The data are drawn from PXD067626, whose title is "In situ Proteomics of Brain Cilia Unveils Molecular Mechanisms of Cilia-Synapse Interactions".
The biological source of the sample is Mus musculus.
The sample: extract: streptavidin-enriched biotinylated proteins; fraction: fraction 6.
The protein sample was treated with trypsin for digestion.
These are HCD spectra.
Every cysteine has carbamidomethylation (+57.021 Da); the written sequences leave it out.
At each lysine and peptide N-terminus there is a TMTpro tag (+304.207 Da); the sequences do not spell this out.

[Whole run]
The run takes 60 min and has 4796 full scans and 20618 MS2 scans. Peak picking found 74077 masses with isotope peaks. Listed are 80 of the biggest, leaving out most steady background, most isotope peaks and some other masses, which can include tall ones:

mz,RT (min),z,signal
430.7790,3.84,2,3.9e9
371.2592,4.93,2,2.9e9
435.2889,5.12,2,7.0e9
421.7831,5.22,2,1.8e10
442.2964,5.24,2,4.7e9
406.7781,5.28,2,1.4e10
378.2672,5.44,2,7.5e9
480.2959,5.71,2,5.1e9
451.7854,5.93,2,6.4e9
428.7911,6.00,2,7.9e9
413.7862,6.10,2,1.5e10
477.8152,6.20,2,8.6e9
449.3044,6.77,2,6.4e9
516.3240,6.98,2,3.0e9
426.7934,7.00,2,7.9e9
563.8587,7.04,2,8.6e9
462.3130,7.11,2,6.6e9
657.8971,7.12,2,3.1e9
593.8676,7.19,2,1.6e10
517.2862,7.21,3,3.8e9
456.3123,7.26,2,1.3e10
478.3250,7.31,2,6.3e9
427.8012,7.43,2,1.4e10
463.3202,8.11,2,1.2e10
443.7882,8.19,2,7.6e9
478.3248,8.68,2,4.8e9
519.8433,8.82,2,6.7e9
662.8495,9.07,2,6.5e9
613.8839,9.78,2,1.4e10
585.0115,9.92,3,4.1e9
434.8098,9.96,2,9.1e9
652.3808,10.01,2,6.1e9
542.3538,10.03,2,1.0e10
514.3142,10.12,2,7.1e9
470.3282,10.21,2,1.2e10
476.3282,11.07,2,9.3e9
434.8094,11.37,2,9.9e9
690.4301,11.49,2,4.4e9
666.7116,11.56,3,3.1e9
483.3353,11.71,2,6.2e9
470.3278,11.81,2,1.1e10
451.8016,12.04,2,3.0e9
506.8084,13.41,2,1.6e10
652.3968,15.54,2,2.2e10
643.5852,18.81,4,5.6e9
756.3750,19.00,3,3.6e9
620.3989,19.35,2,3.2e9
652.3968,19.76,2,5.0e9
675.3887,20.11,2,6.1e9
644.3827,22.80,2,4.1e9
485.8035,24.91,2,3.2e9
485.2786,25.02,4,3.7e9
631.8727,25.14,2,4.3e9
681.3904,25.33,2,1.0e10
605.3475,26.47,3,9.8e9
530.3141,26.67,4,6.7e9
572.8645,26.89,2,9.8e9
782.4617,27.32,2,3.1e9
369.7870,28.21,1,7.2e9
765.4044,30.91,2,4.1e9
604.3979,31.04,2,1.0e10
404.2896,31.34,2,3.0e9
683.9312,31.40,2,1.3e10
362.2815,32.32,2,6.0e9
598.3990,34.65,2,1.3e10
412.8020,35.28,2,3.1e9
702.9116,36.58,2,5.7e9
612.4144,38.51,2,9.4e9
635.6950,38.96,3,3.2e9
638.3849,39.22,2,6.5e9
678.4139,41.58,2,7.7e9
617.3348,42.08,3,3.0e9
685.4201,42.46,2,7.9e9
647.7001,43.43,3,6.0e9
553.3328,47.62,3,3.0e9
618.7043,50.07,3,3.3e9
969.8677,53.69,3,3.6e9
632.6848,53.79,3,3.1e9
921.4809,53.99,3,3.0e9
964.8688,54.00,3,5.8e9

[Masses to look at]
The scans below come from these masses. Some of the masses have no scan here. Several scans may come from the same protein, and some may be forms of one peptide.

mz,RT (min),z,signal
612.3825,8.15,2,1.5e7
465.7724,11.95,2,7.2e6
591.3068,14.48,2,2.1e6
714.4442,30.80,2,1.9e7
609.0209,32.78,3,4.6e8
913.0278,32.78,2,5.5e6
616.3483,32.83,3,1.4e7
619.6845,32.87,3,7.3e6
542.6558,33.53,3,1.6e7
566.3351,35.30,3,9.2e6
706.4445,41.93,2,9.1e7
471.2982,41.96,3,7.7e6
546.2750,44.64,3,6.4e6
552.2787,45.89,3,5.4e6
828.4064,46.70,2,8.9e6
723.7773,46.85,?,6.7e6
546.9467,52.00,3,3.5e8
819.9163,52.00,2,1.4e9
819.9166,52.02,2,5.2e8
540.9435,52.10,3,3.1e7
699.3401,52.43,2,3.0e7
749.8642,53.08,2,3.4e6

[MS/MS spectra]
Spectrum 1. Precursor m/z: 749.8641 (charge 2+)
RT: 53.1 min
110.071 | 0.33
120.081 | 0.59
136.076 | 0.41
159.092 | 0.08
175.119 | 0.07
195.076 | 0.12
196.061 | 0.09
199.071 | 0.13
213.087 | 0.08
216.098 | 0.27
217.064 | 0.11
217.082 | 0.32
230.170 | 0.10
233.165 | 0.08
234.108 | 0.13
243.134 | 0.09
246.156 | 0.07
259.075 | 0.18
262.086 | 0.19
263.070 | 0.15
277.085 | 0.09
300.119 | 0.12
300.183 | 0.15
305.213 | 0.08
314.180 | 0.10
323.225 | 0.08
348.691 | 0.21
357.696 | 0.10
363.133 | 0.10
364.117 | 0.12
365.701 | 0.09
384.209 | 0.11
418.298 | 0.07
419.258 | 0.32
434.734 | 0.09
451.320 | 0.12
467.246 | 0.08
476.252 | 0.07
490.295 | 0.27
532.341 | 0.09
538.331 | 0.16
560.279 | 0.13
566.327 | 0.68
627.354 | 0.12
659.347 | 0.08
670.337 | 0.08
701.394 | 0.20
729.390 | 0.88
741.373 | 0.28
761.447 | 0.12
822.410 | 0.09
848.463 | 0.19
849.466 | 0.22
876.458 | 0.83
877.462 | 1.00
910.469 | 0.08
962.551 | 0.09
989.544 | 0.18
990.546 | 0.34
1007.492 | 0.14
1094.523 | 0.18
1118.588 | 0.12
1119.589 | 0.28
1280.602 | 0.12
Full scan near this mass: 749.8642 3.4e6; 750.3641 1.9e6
Candidate: NFYFLEM(+15.99)NT [0.99]
Source protein: Propionyl-CoA carboxylase alpha chain, mitochondrial (Pcca, Q91ZA3)
Fragment ions: 120.08 is imm F, 136.08 is imm Y, 216.10 is y2-18, 217.08 is y2-17, 234.11 is y2, 243.13 is int LE, 259.08 is int EM(+15.99)-18, 262.09 is int M(+15.99)N, 277.09 is int EM(+15.99), 305.21 is cleaved tag, 363.13 is y3-18, 364.12 is y3-17, 419.26 is b1, 538.33 is a2, 566.33 is b2, 701.39 is a3, 729.39 is b3, 848.46 is a4, 876.46 is b4, 989.54 is b5, 1118.59 is b6

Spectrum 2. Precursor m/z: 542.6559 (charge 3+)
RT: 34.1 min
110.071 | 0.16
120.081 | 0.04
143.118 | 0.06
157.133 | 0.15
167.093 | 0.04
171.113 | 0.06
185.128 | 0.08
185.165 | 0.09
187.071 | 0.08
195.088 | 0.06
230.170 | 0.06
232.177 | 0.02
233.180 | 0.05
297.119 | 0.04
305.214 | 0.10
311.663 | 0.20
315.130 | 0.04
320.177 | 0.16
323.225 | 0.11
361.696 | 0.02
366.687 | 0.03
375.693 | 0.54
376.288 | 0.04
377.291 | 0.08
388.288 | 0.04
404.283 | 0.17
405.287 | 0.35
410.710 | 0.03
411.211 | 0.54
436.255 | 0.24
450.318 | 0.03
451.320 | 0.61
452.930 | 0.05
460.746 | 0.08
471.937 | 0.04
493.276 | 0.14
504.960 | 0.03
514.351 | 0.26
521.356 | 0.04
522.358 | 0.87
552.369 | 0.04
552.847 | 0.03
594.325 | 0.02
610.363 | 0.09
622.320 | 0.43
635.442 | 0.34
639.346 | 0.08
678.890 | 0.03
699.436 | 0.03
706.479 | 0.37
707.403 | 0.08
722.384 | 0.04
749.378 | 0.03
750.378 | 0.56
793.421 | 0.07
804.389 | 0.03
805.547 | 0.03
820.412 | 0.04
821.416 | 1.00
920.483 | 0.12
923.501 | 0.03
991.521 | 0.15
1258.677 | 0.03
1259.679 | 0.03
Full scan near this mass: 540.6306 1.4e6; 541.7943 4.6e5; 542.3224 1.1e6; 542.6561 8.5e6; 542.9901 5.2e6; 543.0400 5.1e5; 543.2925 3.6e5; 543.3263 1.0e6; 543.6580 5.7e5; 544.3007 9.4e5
Candidate: MGEQAVALAK [0.99]
Source protein: Propionyl-CoA carboxylase alpha chain, mitochondrial (Pcca, Q91ZA3)
Fragment ions: 143.12 is int AV-28, 157.13 is int AL-28, 171.11 is int AV, 185.13 is int AL, 187.07 is int GE, 297.12 is int GEQ-18, 305.21 is cleaved tag, 315.13 is int GEQ, 436.26 is b1, 451.32 is y1, 493.28 is b2, 522.36 is y2, 594.33 is a3, 622.32 is b3, 635.44 is y3, 706.48 is y4, 722.38 is a4, 750.38 is b4, 793.42 is a5, 804.39 is b5-17, 805.55 is y5, 821.42 is b5, 920.48 is b6, 991.52 is b7

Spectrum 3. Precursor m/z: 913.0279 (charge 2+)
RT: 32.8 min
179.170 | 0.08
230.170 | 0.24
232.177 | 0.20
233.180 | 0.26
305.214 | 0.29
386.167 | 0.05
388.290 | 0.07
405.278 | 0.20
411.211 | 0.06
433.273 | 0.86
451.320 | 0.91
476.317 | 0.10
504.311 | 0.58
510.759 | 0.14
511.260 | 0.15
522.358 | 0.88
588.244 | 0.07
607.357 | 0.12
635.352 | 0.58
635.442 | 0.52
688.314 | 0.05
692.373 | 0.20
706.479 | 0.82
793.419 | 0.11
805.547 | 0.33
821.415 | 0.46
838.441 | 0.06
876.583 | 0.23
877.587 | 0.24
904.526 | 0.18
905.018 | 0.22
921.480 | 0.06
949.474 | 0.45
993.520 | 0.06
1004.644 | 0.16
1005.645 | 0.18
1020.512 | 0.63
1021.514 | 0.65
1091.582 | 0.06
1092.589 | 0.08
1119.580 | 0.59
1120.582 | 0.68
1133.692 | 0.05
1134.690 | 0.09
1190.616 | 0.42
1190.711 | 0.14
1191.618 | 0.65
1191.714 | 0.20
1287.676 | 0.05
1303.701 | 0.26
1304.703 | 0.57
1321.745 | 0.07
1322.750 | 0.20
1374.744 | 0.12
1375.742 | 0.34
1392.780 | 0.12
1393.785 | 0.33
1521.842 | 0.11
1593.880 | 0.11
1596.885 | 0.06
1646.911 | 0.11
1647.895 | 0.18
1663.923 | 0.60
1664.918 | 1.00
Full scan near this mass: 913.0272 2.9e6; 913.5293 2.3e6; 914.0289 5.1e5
Compared with scan 2, the neutral mass is about 199.10 Da heavier. The peaks in common include that scan's y1, y2, y3, y4 and y5. Moved by the same mass: that scan's b1 to 635.35 (b3 here), b2 to 692.37 (b4 here), b3 to 821.42 (b5 here), b4 to 949.47 (b6 here), b5 to 1020.51 (b7 here).
Candidate: QAMGEQAVALAK [0.99]
Source protein: Propionyl-CoA carboxylase alpha chain, mitochondrial (Pcca, Q91ZA3)
Fragment ions: 305.21 is cleaved tag, 386.17 is int GEQA, 405.28 is a1, 433.27 is b1, 451.32 is y1, 476.32 is a2, 504.31 is b2, 522.36 is y2, 607.36 is a3, 635.35 is b3, 635.44 is y3, 692.37 is b4, 706.48 is y4, 793.42 is a5, 805.55 is y5, 821.42 is b5, 876.58 is y6, 877.59 is y6 13C, 921.48 is a6, 949.47 is b6, 1004.64 is y7, 1005.65 is y7 13C, 1020.51 is b7, 1021.51 is b7 13C, 1091.58 is a8, 1119.58 is b8, 1120.58 is b8 13C, 1133.69 is y8, 1190.62 is b9, 1190.71 is y9, 1191.71 is y9 13C, 1303.70 is b10, 1321.75 is y10, 1374.74 is b11, 1392.78 is y11

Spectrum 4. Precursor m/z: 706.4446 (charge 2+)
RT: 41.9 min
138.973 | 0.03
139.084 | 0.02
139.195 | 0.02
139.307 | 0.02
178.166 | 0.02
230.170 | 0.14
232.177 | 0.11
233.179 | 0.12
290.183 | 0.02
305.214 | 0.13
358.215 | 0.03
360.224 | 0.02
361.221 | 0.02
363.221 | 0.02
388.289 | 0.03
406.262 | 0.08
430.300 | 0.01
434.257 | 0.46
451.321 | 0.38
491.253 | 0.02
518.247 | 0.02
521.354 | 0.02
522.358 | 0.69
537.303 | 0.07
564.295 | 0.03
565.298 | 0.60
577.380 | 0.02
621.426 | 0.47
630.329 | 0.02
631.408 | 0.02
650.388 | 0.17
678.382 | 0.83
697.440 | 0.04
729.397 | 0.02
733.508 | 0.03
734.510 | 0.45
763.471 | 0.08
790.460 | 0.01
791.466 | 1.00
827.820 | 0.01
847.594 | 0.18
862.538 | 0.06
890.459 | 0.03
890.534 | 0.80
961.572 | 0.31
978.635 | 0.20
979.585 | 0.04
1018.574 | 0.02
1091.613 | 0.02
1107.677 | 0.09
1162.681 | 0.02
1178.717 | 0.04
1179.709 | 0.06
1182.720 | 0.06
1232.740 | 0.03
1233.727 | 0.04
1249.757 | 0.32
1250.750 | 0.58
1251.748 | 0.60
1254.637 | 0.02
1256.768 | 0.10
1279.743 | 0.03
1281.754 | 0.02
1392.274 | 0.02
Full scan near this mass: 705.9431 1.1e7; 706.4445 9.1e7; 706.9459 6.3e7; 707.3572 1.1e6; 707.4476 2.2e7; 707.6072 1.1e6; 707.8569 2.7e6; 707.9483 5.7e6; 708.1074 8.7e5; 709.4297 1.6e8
Candidate: EMILVAK [0.99]
Source protein: Propionyl-CoA carboxylase alpha chain, mitochondrial (Pcca, Q91ZA3)
Fragment ions: 305.21 is cleaved tag, 358.22 is int MIL, 406.26 is a1, 434.26 is b1, 451.32 is y1, 522.36 is y2, 537.30 is a2, 565.30 is b2, 621.43 is y3, 650.39 is a3, 678.38 is b3, 697.44 is precursor-18^2, 734.51 is y4, 763.47 is a4, 791.47 is b4, 847.59 is y5, 862.54 is a5, 890.53 is b5, 961.57 is b6, 978.64 is y6

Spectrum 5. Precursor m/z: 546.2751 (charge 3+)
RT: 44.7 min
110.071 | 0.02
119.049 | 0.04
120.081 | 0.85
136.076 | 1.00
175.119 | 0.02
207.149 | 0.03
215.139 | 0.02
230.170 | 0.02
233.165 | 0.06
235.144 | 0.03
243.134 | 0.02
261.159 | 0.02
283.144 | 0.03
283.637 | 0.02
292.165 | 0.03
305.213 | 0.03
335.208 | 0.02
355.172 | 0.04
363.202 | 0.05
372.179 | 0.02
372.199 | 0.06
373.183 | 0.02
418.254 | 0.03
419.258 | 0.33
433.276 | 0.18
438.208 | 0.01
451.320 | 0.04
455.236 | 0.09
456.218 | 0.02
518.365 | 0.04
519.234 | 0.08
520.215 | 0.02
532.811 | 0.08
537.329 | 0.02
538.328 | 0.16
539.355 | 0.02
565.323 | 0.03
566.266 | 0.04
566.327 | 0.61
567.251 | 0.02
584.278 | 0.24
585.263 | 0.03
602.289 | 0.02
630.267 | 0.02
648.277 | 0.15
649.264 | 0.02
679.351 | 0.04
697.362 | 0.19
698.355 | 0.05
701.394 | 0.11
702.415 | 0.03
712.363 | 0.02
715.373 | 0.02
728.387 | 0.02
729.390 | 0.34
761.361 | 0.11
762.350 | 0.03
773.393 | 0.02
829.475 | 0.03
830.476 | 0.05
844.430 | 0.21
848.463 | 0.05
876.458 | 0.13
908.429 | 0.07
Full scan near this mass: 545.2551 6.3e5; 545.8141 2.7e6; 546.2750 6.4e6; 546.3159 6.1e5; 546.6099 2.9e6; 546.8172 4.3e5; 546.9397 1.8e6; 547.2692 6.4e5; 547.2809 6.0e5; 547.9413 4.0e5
Relative to scan 1, this peptide measures about 138.09 Da heavier. Recurring here: scan 1's b1, b2, b3 and b4. Shifted by that mass: that scan's y2 to 372.20 (y3 here).
Candidate: NFYFLEM(+15.99)NT(-18.01)R [0.85]; anything else [0.15]
Source protein: Propionyl-CoA carboxylase alpha chain, mitochondrial (Pcca, Q91ZA3)
Fragment ions: 120.08 is imm F, 136.08 is imm Y, 175.12 is y1, 215.14 is int LE-28, 233.17 is int FL-28, 243.13 is int LE, 261.16 is int FL, 305.21 is cleaved tag, 355.17 is y3-17, 372.18 is y6-18^2, 372.20 is y3, 419.26 is b1, 455.24 is y4-64, 519.23 is y4, 538.33 is a2, 566.33 is b2, 584.28 is y5-64, 630.27 is y5-18, 648.28 is y5, 697.36 is y6-64, 701.39 is a3, 712.36 is b3-17, 729.39 is b3, 761.36 is y6, 844.43 is y7-64, 848.46 is a4, 876.46 is b4, 908.43 is y7

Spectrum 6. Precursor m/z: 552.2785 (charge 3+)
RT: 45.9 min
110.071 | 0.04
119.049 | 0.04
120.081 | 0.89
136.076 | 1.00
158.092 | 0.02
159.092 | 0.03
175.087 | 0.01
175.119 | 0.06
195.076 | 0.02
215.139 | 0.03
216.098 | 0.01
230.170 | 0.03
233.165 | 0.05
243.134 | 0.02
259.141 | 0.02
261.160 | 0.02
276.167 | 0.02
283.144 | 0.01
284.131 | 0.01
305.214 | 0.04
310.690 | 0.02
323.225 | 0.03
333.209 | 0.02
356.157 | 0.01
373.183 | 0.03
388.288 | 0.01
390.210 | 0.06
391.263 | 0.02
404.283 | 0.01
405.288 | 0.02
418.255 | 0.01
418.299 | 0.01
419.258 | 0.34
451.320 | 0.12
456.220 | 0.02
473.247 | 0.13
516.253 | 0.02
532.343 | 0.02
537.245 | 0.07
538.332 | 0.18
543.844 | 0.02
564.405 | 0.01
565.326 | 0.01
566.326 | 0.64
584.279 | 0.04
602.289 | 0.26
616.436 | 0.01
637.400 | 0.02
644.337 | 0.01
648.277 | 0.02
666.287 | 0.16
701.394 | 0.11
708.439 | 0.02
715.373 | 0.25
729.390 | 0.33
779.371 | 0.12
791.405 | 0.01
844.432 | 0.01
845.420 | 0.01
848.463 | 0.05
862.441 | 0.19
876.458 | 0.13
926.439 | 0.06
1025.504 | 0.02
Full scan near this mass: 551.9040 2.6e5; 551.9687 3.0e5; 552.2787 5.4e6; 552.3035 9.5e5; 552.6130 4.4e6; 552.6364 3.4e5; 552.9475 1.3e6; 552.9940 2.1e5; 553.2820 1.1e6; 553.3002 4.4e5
Relative to scan 5, this peptide measures about 18.01 Da heavier. The peaks in common include that scan's b1, b2, b3, b4 and y1. Shifted by that mass: scan 5's y3 to 390.21, y4 to 537.25, y5 to 666.29, y6 to 779.37, y7 to 926.44.
Candidate: NFYFLEM(+15.99)NTR [0.99]
Source protein: Propionyl-CoA carboxylase alpha chain, mitochondrial (Pcca, Q91ZA3)
Fragment ions: 120.08 is imm F, 136.08 is imm Y, 158.09 is y1-17, 175.12 is y1, 215.14 is int LE-28, 216.10 is int NT, 233.17 is int FL-28, 243.13 is int LE, 259.14 is y2-17, 261.16 is int FL, 276.17 is y2, 305.21 is cleaved tag, 373.18 is y3-17, 390.21 is y3, 391.26 is a1, 419.26 is b1, 473.25 is y4-64, 537.25 is y4, 538.33 is a2, 566.33 is b2, 602.29 is y5-64, 648.28 is y5-18, 666.29 is y5, 701.39 is a3, 715.37 is y6-64, 729.39 is b3, 779.37 is y6, 848.46 is a4, 862.44 is y7-64, 876.46 is b4, 926.44 is y7, 1025.50 is y8-64

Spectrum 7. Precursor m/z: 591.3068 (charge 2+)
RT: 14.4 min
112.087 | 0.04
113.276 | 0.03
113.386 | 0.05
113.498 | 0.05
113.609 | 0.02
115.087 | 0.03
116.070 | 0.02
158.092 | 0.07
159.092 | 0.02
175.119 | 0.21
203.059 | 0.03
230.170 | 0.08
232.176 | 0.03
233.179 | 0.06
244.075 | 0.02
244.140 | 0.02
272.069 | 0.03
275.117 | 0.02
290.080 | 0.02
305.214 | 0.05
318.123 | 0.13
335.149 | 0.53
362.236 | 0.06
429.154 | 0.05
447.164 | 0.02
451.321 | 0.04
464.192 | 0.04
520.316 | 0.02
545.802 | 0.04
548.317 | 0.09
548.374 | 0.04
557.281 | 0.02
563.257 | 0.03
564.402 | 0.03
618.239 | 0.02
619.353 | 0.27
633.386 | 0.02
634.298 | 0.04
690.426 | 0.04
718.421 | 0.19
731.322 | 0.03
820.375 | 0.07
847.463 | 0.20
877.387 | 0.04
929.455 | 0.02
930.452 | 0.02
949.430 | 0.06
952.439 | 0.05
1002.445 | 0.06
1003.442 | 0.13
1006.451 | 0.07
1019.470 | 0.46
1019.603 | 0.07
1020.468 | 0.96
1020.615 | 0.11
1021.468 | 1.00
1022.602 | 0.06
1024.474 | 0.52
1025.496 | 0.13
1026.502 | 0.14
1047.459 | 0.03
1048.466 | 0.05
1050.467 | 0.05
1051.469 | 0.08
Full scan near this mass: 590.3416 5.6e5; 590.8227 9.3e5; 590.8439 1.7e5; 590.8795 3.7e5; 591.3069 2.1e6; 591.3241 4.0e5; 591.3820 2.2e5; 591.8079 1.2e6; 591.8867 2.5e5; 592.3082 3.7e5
Candidate: GWAVECR [0.99]
Source protein: Propionyl-CoA carboxylase alpha chain, mitochondrial (Pcca, Q91ZA3)
Fragment ions: 112.09 is imm R-17, 158.09 is y1-17, 159.09 is imm W, 175.12 is y1, 305.21 is cleaved tag, 318.12 is y2-17, 335.15 is y2, 362.24 is b1, 447.16 is y3-17, 464.19 is y3, 520.32 is a2, 548.32 is b2, 563.26 is y4, 619.35 is b3, 634.30 is y5, 690.43 is a4, 718.42 is b4, 820.38 is y6, 847.46 is b5

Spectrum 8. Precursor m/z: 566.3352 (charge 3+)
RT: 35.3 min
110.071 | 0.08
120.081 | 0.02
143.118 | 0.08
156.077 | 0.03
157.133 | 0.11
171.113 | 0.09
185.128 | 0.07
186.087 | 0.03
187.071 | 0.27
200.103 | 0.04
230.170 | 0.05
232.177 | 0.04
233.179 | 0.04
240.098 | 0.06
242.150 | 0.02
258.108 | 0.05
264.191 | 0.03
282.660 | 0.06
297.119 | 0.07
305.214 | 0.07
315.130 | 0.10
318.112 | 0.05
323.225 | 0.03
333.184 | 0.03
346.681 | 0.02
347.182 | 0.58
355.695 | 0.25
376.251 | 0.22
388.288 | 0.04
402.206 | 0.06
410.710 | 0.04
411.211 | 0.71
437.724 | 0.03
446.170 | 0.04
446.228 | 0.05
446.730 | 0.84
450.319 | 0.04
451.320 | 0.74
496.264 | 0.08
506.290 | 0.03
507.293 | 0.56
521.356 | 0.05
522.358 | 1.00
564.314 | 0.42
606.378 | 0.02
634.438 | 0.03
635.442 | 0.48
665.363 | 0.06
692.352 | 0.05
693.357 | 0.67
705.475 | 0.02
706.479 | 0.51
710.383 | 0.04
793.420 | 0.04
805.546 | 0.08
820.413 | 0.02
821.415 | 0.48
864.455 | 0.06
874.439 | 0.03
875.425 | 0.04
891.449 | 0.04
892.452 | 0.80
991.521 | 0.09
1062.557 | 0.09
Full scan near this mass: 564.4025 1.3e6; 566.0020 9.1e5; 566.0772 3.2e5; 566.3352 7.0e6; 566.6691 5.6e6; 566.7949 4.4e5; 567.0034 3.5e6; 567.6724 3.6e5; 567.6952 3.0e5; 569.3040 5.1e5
Against scan 2, the neutral mass is about 71.04 Da heavier. Shared peaks include that scan's y1, y2, y3, y4 and y5. Shifted by that mass: that scan's b1 to 507.29 (b2 here), b2 to 564.31 (b3 here), b3 to 693.36 (b4 here), b4 to 821.42 (b5 here), b5 to 892.45 (b6 here).
Candidate: AMGEQAVALAK [0.99]
Source protein: Propionyl-CoA carboxylase alpha chain, mitochondrial (Pcca, Q91ZA3)
Fragment ions: 143.12 is int AV-28, 157.13 is int AL-28, 171.11 is int AV, 185.13 is int AL, 187.07 is int GE, 200.10 is int QA, 240.10 is int EQ-18, 242.15 is int AVA, 258.11 is int EQ, 297.12 is int GEQ-18, 305.21 is cleaved tag, 315.13 is int GEQ, 318.11 is int MGE, 376.25 is b1, 446.17 is int MGEQ, 451.32 is y1, 507.29 is b2, 522.36 is y2, 564.31 is b3, 635.44 is y3, 665.36 is a4, 693.36 is b4, 706.48 is y4, 793.42 is a5, 805.55 is y5, 821.42 is b5, 864.46 is a6, 874.44 is b6-18, 875.43 is b6-17, 892.45 is b6, 991.52 is b7, 1062.56 is b8

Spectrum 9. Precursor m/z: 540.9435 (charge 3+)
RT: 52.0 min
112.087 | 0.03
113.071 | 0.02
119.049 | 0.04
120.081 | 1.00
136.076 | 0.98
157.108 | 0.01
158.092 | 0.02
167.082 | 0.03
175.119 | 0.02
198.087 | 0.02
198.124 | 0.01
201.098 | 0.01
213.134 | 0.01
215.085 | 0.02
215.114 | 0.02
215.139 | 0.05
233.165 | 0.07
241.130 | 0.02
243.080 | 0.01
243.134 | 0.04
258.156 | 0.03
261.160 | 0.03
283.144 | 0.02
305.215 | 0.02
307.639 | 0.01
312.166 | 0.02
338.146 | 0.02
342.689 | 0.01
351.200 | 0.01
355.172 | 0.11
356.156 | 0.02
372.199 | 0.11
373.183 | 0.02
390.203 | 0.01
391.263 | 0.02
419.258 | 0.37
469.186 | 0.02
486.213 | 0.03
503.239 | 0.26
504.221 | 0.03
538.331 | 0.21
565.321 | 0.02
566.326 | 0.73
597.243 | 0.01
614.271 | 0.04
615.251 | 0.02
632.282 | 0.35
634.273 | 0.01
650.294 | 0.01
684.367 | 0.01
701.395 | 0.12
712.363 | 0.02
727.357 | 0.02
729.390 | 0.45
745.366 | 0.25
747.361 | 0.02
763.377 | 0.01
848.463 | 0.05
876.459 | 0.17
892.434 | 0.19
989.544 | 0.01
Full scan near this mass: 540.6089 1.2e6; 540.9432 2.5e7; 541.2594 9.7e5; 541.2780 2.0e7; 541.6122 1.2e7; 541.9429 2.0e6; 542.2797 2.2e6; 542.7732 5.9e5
Compared with scan 5, this peptide measures about 15.99 Da lighter. The peaks in common include that scan's b1, b2, b3, b4, y1 and y3. Shifted by that mass: that scan's y4 to 503.24, y5 to 632.28, y6 to 745.37, y7 to 892.43.
Candidate: NFYFLEMNT(-18.01)R [0.90]
Source protein: Propionyl-CoA carboxylase alpha chain, mitochondrial (Pcca, Q91ZA3)
Fragment ions: 112.09 is imm R-17, 120.08 is imm F, 136.08 is imm Y, 157.11 is y1-18, 158.09 is y1-17, 175.12 is y1, 198.09 is int NT(-18.01), 215.14 is int LE-28, 233.17 is int FL-28, 241.13 is y2-17, 243.13 is int LE, 258.16 is y2, 261.16 is int FL, 305.22 is cleaved tag, 307.64 is y5-18^2, 355.17 is y3-17, 372.20 is y3, 373.18 is y6^2, 390.20 is int FLE, 391.26 is a1, 419.26 is b1, 486.21 is y4-17, 503.24 is y4, 538.33 is a2, 566.33 is b2, 614.27 is y5-18, 615.25 is y5-17, 632.28 is y5, 701.40 is a3, 712.36 is b3-17, 727.36 is y6-18, 729.39 is b3, 745.37 is y6, 848.46 is a4, 876.46 is b4, 892.43 is y7, 989.54 is b5

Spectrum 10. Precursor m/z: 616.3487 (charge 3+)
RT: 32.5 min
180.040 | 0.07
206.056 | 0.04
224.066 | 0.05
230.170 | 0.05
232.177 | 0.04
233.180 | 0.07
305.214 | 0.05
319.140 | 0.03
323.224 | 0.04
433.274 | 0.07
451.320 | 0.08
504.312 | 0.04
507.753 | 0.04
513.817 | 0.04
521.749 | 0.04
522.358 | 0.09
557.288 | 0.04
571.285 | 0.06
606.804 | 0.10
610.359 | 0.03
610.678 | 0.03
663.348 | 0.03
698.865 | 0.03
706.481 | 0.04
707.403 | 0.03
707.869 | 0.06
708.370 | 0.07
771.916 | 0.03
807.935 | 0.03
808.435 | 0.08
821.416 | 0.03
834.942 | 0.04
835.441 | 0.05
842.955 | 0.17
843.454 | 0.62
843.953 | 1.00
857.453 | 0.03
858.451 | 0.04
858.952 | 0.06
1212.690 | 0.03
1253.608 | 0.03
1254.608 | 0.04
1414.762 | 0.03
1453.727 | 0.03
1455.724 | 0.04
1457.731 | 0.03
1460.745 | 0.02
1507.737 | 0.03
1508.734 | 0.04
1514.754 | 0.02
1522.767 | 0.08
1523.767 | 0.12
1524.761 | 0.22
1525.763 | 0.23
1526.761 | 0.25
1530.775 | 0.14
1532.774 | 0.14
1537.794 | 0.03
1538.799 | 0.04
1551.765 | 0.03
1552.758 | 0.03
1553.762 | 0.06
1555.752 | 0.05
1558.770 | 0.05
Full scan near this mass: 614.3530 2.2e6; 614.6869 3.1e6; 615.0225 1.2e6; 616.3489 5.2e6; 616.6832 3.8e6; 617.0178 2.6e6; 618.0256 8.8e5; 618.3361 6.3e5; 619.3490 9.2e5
Candidate: none found

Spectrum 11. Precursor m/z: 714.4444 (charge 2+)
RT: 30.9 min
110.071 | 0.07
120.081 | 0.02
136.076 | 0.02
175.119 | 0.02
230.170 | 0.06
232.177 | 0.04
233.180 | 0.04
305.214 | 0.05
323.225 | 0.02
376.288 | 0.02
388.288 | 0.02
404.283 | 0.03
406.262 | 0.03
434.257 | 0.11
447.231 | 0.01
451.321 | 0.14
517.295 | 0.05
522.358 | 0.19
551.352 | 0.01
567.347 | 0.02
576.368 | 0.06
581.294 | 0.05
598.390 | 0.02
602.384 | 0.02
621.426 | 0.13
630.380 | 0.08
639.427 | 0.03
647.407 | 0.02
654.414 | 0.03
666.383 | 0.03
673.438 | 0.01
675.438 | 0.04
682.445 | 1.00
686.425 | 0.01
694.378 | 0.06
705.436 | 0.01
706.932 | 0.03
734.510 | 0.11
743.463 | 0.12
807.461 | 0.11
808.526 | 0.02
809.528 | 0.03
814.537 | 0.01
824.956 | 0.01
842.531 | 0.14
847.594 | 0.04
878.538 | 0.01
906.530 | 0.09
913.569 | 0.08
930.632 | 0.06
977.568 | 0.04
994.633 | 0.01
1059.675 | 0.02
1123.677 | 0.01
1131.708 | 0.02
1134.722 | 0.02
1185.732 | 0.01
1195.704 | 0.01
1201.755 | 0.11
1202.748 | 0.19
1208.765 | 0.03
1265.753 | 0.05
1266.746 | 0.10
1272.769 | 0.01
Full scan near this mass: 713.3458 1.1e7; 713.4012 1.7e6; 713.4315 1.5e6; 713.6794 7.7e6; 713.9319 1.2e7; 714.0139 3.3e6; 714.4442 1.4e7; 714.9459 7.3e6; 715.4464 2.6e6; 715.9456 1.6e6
Compared with scan 4, this peptide measures about 16.00 Da heavier. The peaks in common include that scan's b1, y1, y2, y3, y4 and y5. Shifted by that mass: scan 4's b2 to 581.29, b3 to 694.38, b4 to 807.46, b5 to 906.53, b6 to 977.57.
Candidate: EM(+15.99)ILVAK [0.99]
Source protein: Propionyl-CoA carboxylase alpha chain, mitochondrial (Pcca, Q91ZA3)
Fragment ions: 305.21 is cleaved tag, 406.26 is a1, 434.26 is b1, 451.32 is y1, 517.30 is b2-64, 522.36 is y2, 581.29 is b2, 621.43 is y3, 630.38 is b3-64, 666.38 is a3, 682.45 is precursor-64^2, 694.38 is b3, 705.44 is precursor-18^2, 734.51 is y4, 743.46 is b4-64, 807.46 is b4, 842.53 is b5-64, 847.59 is y5, 878.54 is a5, 906.53 is b5, 913.57 is b6-64, 930.63 is y6-64, 977.57 is b6, 994.63 is y6

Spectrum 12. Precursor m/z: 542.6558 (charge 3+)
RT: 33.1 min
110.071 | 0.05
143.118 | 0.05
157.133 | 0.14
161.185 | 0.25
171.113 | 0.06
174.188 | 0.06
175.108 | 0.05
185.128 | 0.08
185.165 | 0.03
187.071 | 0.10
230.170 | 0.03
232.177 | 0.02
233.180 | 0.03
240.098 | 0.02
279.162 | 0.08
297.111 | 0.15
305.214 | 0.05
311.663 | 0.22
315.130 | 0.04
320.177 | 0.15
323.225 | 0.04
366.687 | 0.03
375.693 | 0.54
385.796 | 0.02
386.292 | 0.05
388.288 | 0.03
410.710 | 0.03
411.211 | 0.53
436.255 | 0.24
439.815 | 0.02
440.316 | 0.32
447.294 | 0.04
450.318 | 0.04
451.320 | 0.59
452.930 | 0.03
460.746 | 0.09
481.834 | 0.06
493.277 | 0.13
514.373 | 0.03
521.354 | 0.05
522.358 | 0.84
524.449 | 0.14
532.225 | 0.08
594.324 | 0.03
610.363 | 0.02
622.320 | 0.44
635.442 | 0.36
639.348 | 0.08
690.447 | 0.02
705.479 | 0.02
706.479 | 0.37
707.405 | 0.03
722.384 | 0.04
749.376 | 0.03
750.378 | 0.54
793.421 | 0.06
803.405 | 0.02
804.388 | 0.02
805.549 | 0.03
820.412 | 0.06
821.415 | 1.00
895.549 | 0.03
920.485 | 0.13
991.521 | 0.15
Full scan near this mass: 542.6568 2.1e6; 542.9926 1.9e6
The same precursor as scan 2. Recurring here: that scan's b5, b6, b7, y1, y2, y3, y4 and y5.
Candidate: MGEQAVALAK [0.99]
Source protein: Propionyl-CoA carboxylase alpha chain, mitochondrial (Pcca, Q91ZA3)
Fragment ions: 143.12 is int AV-28, 157.13 is int AL-28, 171.11 is int AV, 185.13 is int AL, 187.07 is int GE, 305.21 is cleaved tag, 315.13 is int GEQ, 436.26 is b1, 451.32 is y1, 493.28 is b2, 522.36 is y2, 594.32 is a3, 622.32 is b3, 635.44 is y3, 706.48 is y4, 722.38 is a4, 750.38 is b4, 793.42 is a5, 803.41 is b5-18, 804.39 is b5-17, 805.55 is y5, 821.42 is b5, 920.49 is b6, 991.52 is b7

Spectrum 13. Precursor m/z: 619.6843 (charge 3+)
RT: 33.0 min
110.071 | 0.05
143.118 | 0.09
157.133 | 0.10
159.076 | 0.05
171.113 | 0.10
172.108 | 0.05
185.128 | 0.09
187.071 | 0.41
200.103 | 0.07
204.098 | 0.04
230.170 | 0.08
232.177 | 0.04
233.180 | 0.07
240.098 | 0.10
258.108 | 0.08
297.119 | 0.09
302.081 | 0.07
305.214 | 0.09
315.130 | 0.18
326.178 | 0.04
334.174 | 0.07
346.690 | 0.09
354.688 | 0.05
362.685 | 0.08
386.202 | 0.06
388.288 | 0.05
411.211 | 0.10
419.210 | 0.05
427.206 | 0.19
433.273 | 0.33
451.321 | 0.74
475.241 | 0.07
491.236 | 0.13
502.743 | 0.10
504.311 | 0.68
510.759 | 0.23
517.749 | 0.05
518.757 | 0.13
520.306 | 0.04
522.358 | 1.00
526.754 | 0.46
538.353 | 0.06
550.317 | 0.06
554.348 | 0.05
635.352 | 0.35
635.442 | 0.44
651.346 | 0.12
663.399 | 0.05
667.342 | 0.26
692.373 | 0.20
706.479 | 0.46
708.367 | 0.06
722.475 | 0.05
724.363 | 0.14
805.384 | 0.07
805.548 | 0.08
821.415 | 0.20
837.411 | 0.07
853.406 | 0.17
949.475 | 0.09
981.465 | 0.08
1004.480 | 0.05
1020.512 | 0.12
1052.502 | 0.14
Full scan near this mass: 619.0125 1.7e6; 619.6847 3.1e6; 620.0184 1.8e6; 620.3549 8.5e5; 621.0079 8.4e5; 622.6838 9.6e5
Against scan 3, this peptide measures about 31.99 Da heavier. The peaks in common include scan 3's b1, b2, y1, y2, y3, y4 and y5. Moved by the same mass: that scan's b3 to 667.34, b4 to 724.36, b5 to 853.41, b6 to 981.47, b7 to 1052.50.
Candidate: QAM(+31.99)GEQAVALAK [0.85]; anything else [0.15]
Source protein: Propionyl-CoA carboxylase alpha chain, mitochondrial (Pcca, Q91ZA3)
Fragment ions: 143.12 is int AV-28, 157.13 is int AL-28, 159.08 is int GE-28, 171.11 is int AV, 172.11 is int QA-28, 185.13 is int AL, 187.07 is int GE, 200.10 is int QA, 240.10 is int EQ-18, 258.11 is int EQ, 297.12 is int GEQ-18, 305.21 is cleaved tag, 315.13 is int GEQ, 433.27 is b1, 451.32 is y1, 504.31 is b2, 522.36 is y2, 635.44 is y3, 667.34 is b3, 706.48 is y4, 724.36 is b4, 805.55 is y5, 853.41 is b5, 981.47 is b6, 1052.50 is b7

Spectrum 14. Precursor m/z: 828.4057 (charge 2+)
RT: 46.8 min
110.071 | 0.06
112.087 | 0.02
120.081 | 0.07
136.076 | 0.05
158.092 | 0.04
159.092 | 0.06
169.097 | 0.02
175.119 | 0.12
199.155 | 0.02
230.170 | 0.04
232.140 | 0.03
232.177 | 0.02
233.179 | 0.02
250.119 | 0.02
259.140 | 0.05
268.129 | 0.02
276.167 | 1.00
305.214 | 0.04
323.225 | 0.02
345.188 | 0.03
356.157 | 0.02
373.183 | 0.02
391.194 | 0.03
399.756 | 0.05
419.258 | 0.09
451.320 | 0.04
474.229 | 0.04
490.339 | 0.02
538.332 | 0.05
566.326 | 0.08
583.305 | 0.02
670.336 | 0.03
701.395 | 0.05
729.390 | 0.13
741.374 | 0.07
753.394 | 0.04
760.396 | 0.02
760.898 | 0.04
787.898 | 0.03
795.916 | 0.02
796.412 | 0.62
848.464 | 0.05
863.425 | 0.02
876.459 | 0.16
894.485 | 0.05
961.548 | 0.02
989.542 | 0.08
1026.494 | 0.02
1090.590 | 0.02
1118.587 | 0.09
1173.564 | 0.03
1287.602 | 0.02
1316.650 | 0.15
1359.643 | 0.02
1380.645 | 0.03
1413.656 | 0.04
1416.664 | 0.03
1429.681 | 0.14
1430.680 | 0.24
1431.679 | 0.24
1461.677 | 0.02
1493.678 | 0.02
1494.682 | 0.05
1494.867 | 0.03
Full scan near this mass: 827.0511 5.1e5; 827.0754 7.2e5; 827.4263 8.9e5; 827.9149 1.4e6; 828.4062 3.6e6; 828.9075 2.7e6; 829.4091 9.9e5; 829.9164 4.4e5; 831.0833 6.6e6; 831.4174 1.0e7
Against scan 6, the neutral mass is about 0.98 Da heavier. Recurring here: that scan's b1, b2, b3, b4, y1 and y2. Moved by the same mass: scan 6's y3 to 391.19.
Candidate: NFYFLEM(+15.99)N(+0.98)TR [0.99]
Source protein: Propionyl-CoA carboxylase alpha chain, mitochondrial (Pcca, Q91ZA3)
Fragment ions: 112.09 is imm R-17, 120.08 is imm F, 136.08 is imm Y, 158.09 is y1-17, 175.12 is y1, 259.14 is y2-17, 276.17 is y2, 305.21 is cleaved tag, 373.18 is y3-18, 391.19 is y3, 419.26 is b1, 474.23 is y4-64, 538.33 is a2, 566.33 is b2, 701.40 is a3, 729.39 is b3, 796.41 is precursor-64^2, 848.46 is a4, 863.43 is y7-64, 876.46 is b4, 961.55 is a5, 989.54 is b5, 1026.49 is y8-64, 1090.59 is a6, 1118.59 is b6, 1173.56 is y9-64, 1316.65 is b8-64, 1380.65 is b8

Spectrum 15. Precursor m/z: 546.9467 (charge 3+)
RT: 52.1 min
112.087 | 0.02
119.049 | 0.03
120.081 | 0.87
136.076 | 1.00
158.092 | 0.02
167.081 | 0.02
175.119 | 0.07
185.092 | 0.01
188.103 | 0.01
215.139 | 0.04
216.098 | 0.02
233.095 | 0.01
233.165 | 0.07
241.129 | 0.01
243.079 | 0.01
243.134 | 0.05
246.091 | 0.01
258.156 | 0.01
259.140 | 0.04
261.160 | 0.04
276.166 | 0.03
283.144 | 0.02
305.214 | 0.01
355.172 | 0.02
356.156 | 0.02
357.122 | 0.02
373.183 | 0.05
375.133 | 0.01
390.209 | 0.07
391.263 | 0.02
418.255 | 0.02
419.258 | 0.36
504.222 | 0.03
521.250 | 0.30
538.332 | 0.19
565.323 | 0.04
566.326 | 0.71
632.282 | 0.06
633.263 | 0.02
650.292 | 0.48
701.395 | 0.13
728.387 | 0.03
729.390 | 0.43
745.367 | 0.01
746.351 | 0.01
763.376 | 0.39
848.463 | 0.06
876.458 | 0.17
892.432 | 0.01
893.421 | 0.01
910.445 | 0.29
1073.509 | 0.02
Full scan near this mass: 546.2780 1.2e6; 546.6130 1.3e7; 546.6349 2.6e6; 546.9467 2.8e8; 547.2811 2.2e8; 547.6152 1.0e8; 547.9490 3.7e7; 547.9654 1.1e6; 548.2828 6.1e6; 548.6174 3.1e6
Relative to scan 6, this peptide measures about 16.00 Da lighter. The peaks in common include that scan's b1, b2, b3, b4, y1, y2 and y3. Shifted by that mass: that scan's y4 to 521.25, y5 to 650.29, y6 to 763.38, y7 to 910.45.
Candidate: NFYFLEMNTR [0.99]
Source protein: Propionyl-CoA carboxylase alpha chain, mitochondrial (Pcca, Q91ZA3)
Fragment ions: 112.09 is imm R-17, 120.08 is imm F, 136.08 is imm Y, 158.09 is y1-17, 175.12 is y1, 188.10 is int NT-28, 215.14 is int LE-28, 216.10 is int NT, 233.17 is int FL-28, 243.13 is int LE, 246.09 is int MN, 258.16 is y2-18, 259.14 is y2-17, 261.16 is int FL, 276.17 is y2, 305.21 is cleaved tag, 357.12 is int EMN-18, 373.18 is y3-17, 375.13 is int EMN, 390.21 is y3, 391.26 is a1, 419.26 is b1, 504.22 is y4-17, 521.25 is y4, 538.33 is a2, 566.33 is b2, 632.28 is y5-18, 633.26 is y5-17, 650.29 is y5, 701.40 is a3, 729.39 is b3, 745.37 is y6-18, 746.35 is y6-17, 763.38 is y6, 848.46 is a4, 876.46 is b4, 892.43 is y7-18, 893.42 is y7-17, 910.45 is y7, 1073.51 is y8

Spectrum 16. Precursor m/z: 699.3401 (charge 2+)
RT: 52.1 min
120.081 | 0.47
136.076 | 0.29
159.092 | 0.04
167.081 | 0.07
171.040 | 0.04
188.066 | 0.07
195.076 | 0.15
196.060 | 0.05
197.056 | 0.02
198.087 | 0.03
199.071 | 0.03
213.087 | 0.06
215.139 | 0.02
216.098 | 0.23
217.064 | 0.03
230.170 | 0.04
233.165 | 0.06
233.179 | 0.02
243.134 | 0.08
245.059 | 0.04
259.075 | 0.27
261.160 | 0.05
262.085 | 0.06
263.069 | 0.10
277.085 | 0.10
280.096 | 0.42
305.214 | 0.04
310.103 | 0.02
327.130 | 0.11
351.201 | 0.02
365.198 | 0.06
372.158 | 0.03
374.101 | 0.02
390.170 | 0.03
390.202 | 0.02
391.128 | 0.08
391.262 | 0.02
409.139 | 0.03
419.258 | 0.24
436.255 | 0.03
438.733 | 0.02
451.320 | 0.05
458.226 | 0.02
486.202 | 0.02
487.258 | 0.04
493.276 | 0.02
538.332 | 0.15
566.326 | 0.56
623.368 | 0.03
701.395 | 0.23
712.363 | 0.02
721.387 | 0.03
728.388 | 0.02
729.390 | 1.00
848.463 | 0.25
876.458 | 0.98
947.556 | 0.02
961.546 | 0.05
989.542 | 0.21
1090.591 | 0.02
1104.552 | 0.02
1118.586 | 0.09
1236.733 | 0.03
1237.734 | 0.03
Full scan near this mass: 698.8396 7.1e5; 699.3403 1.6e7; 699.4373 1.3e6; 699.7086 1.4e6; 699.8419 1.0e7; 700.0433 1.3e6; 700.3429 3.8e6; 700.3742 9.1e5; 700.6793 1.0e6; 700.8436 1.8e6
Relative to scan 1, the neutral mass is about 101.05 Da lighter. Recurring here: that scan's b1, b2, b3, b4, b5 and b6.
Candidate: NFYFLEM(+15.99)N [0.99]
Source protein: Propionyl-CoA carboxylase alpha chain, mitochondrial (Pcca, Q91ZA3)
Fragment ions: 120.08 is imm F, 136.08 is imm Y, 215.14 is int LE-28, 216.10 is y2-64, 233.17 is int FL-28, 243.13 is int LE, 259.08 is int EM(+15.99)-18, 261.16 is int FL, 262.09 is y2-18, 263.07 is y2-17, 277.09 is int EM(+15.99), 280.10 is y2, 305.21 is cleaved tag, 372.16 is int LEM(+15.99)-18, 390.17 is int LEM(+15.99), 390.20 is int FLE, 391.13 is y3-18, 391.26 is a1, 409.14 is y3, 419.26 is b1, 458.23 is y4-64, 538.33 is a2, 566.33 is b2, 701.40 is a3, 712.36 is b3-17, 729.39 is b3, 848.46 is a4, 876.46 is b4, 961.55 is a5, 989.54 is b5, 1090.59 is a6, 1118.59 is b6

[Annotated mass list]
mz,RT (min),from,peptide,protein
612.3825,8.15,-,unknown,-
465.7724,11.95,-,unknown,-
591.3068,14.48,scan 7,GWAVECR,Pcca
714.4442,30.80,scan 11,EM(+15.99)ILVAK,Pcca
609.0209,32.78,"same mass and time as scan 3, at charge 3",QAMGEQAVALAK,Pcca
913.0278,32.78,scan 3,QAMGEQAVALAK,Pcca
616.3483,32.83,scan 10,unknown,-
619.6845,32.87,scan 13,QAM(+31.99)GEQAVALAK,Pcca
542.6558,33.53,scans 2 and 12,MGEQAVALAK,Pcca
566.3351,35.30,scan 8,AMGEQAVALAK,Pcca
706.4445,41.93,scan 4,EMILVAK,Pcca
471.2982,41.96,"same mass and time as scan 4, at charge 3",EMILVAK,Pcca
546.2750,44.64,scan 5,NFYFLEM(+15.99)NT(-18.01)R,Pcca
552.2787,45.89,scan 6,NFYFLEM(+15.99)NTR,Pcca
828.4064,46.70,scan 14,NFYFLEM(+15.99)N(+0.98)TR,Pcca
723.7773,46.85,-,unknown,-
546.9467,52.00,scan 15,NFYFLEMNTR,Pcca
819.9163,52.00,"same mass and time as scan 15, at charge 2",NFYFLEMNTR,Pcca
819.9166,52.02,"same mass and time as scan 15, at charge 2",NFYFLEMNTR,Pcca
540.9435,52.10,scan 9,NFYFLEMNT(-18.01)R,Pcca
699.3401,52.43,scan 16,NFYFLEM(+15.99)N,Pcca
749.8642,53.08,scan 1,NFYFLEM(+15.99)NT,Pcca

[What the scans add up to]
- Scans 1, 2, 3, 4, 5, 6, 7, 8, 9, 11, 12, 13, 14, 15 and 16: 8 peptides of Propionyl-CoA carboxylase alpha chain, mitochondrial (Pcca, Q91ZA3). These scans cover residues 310-321, 340-349, 368-374 and 389-395 of its 724 residues.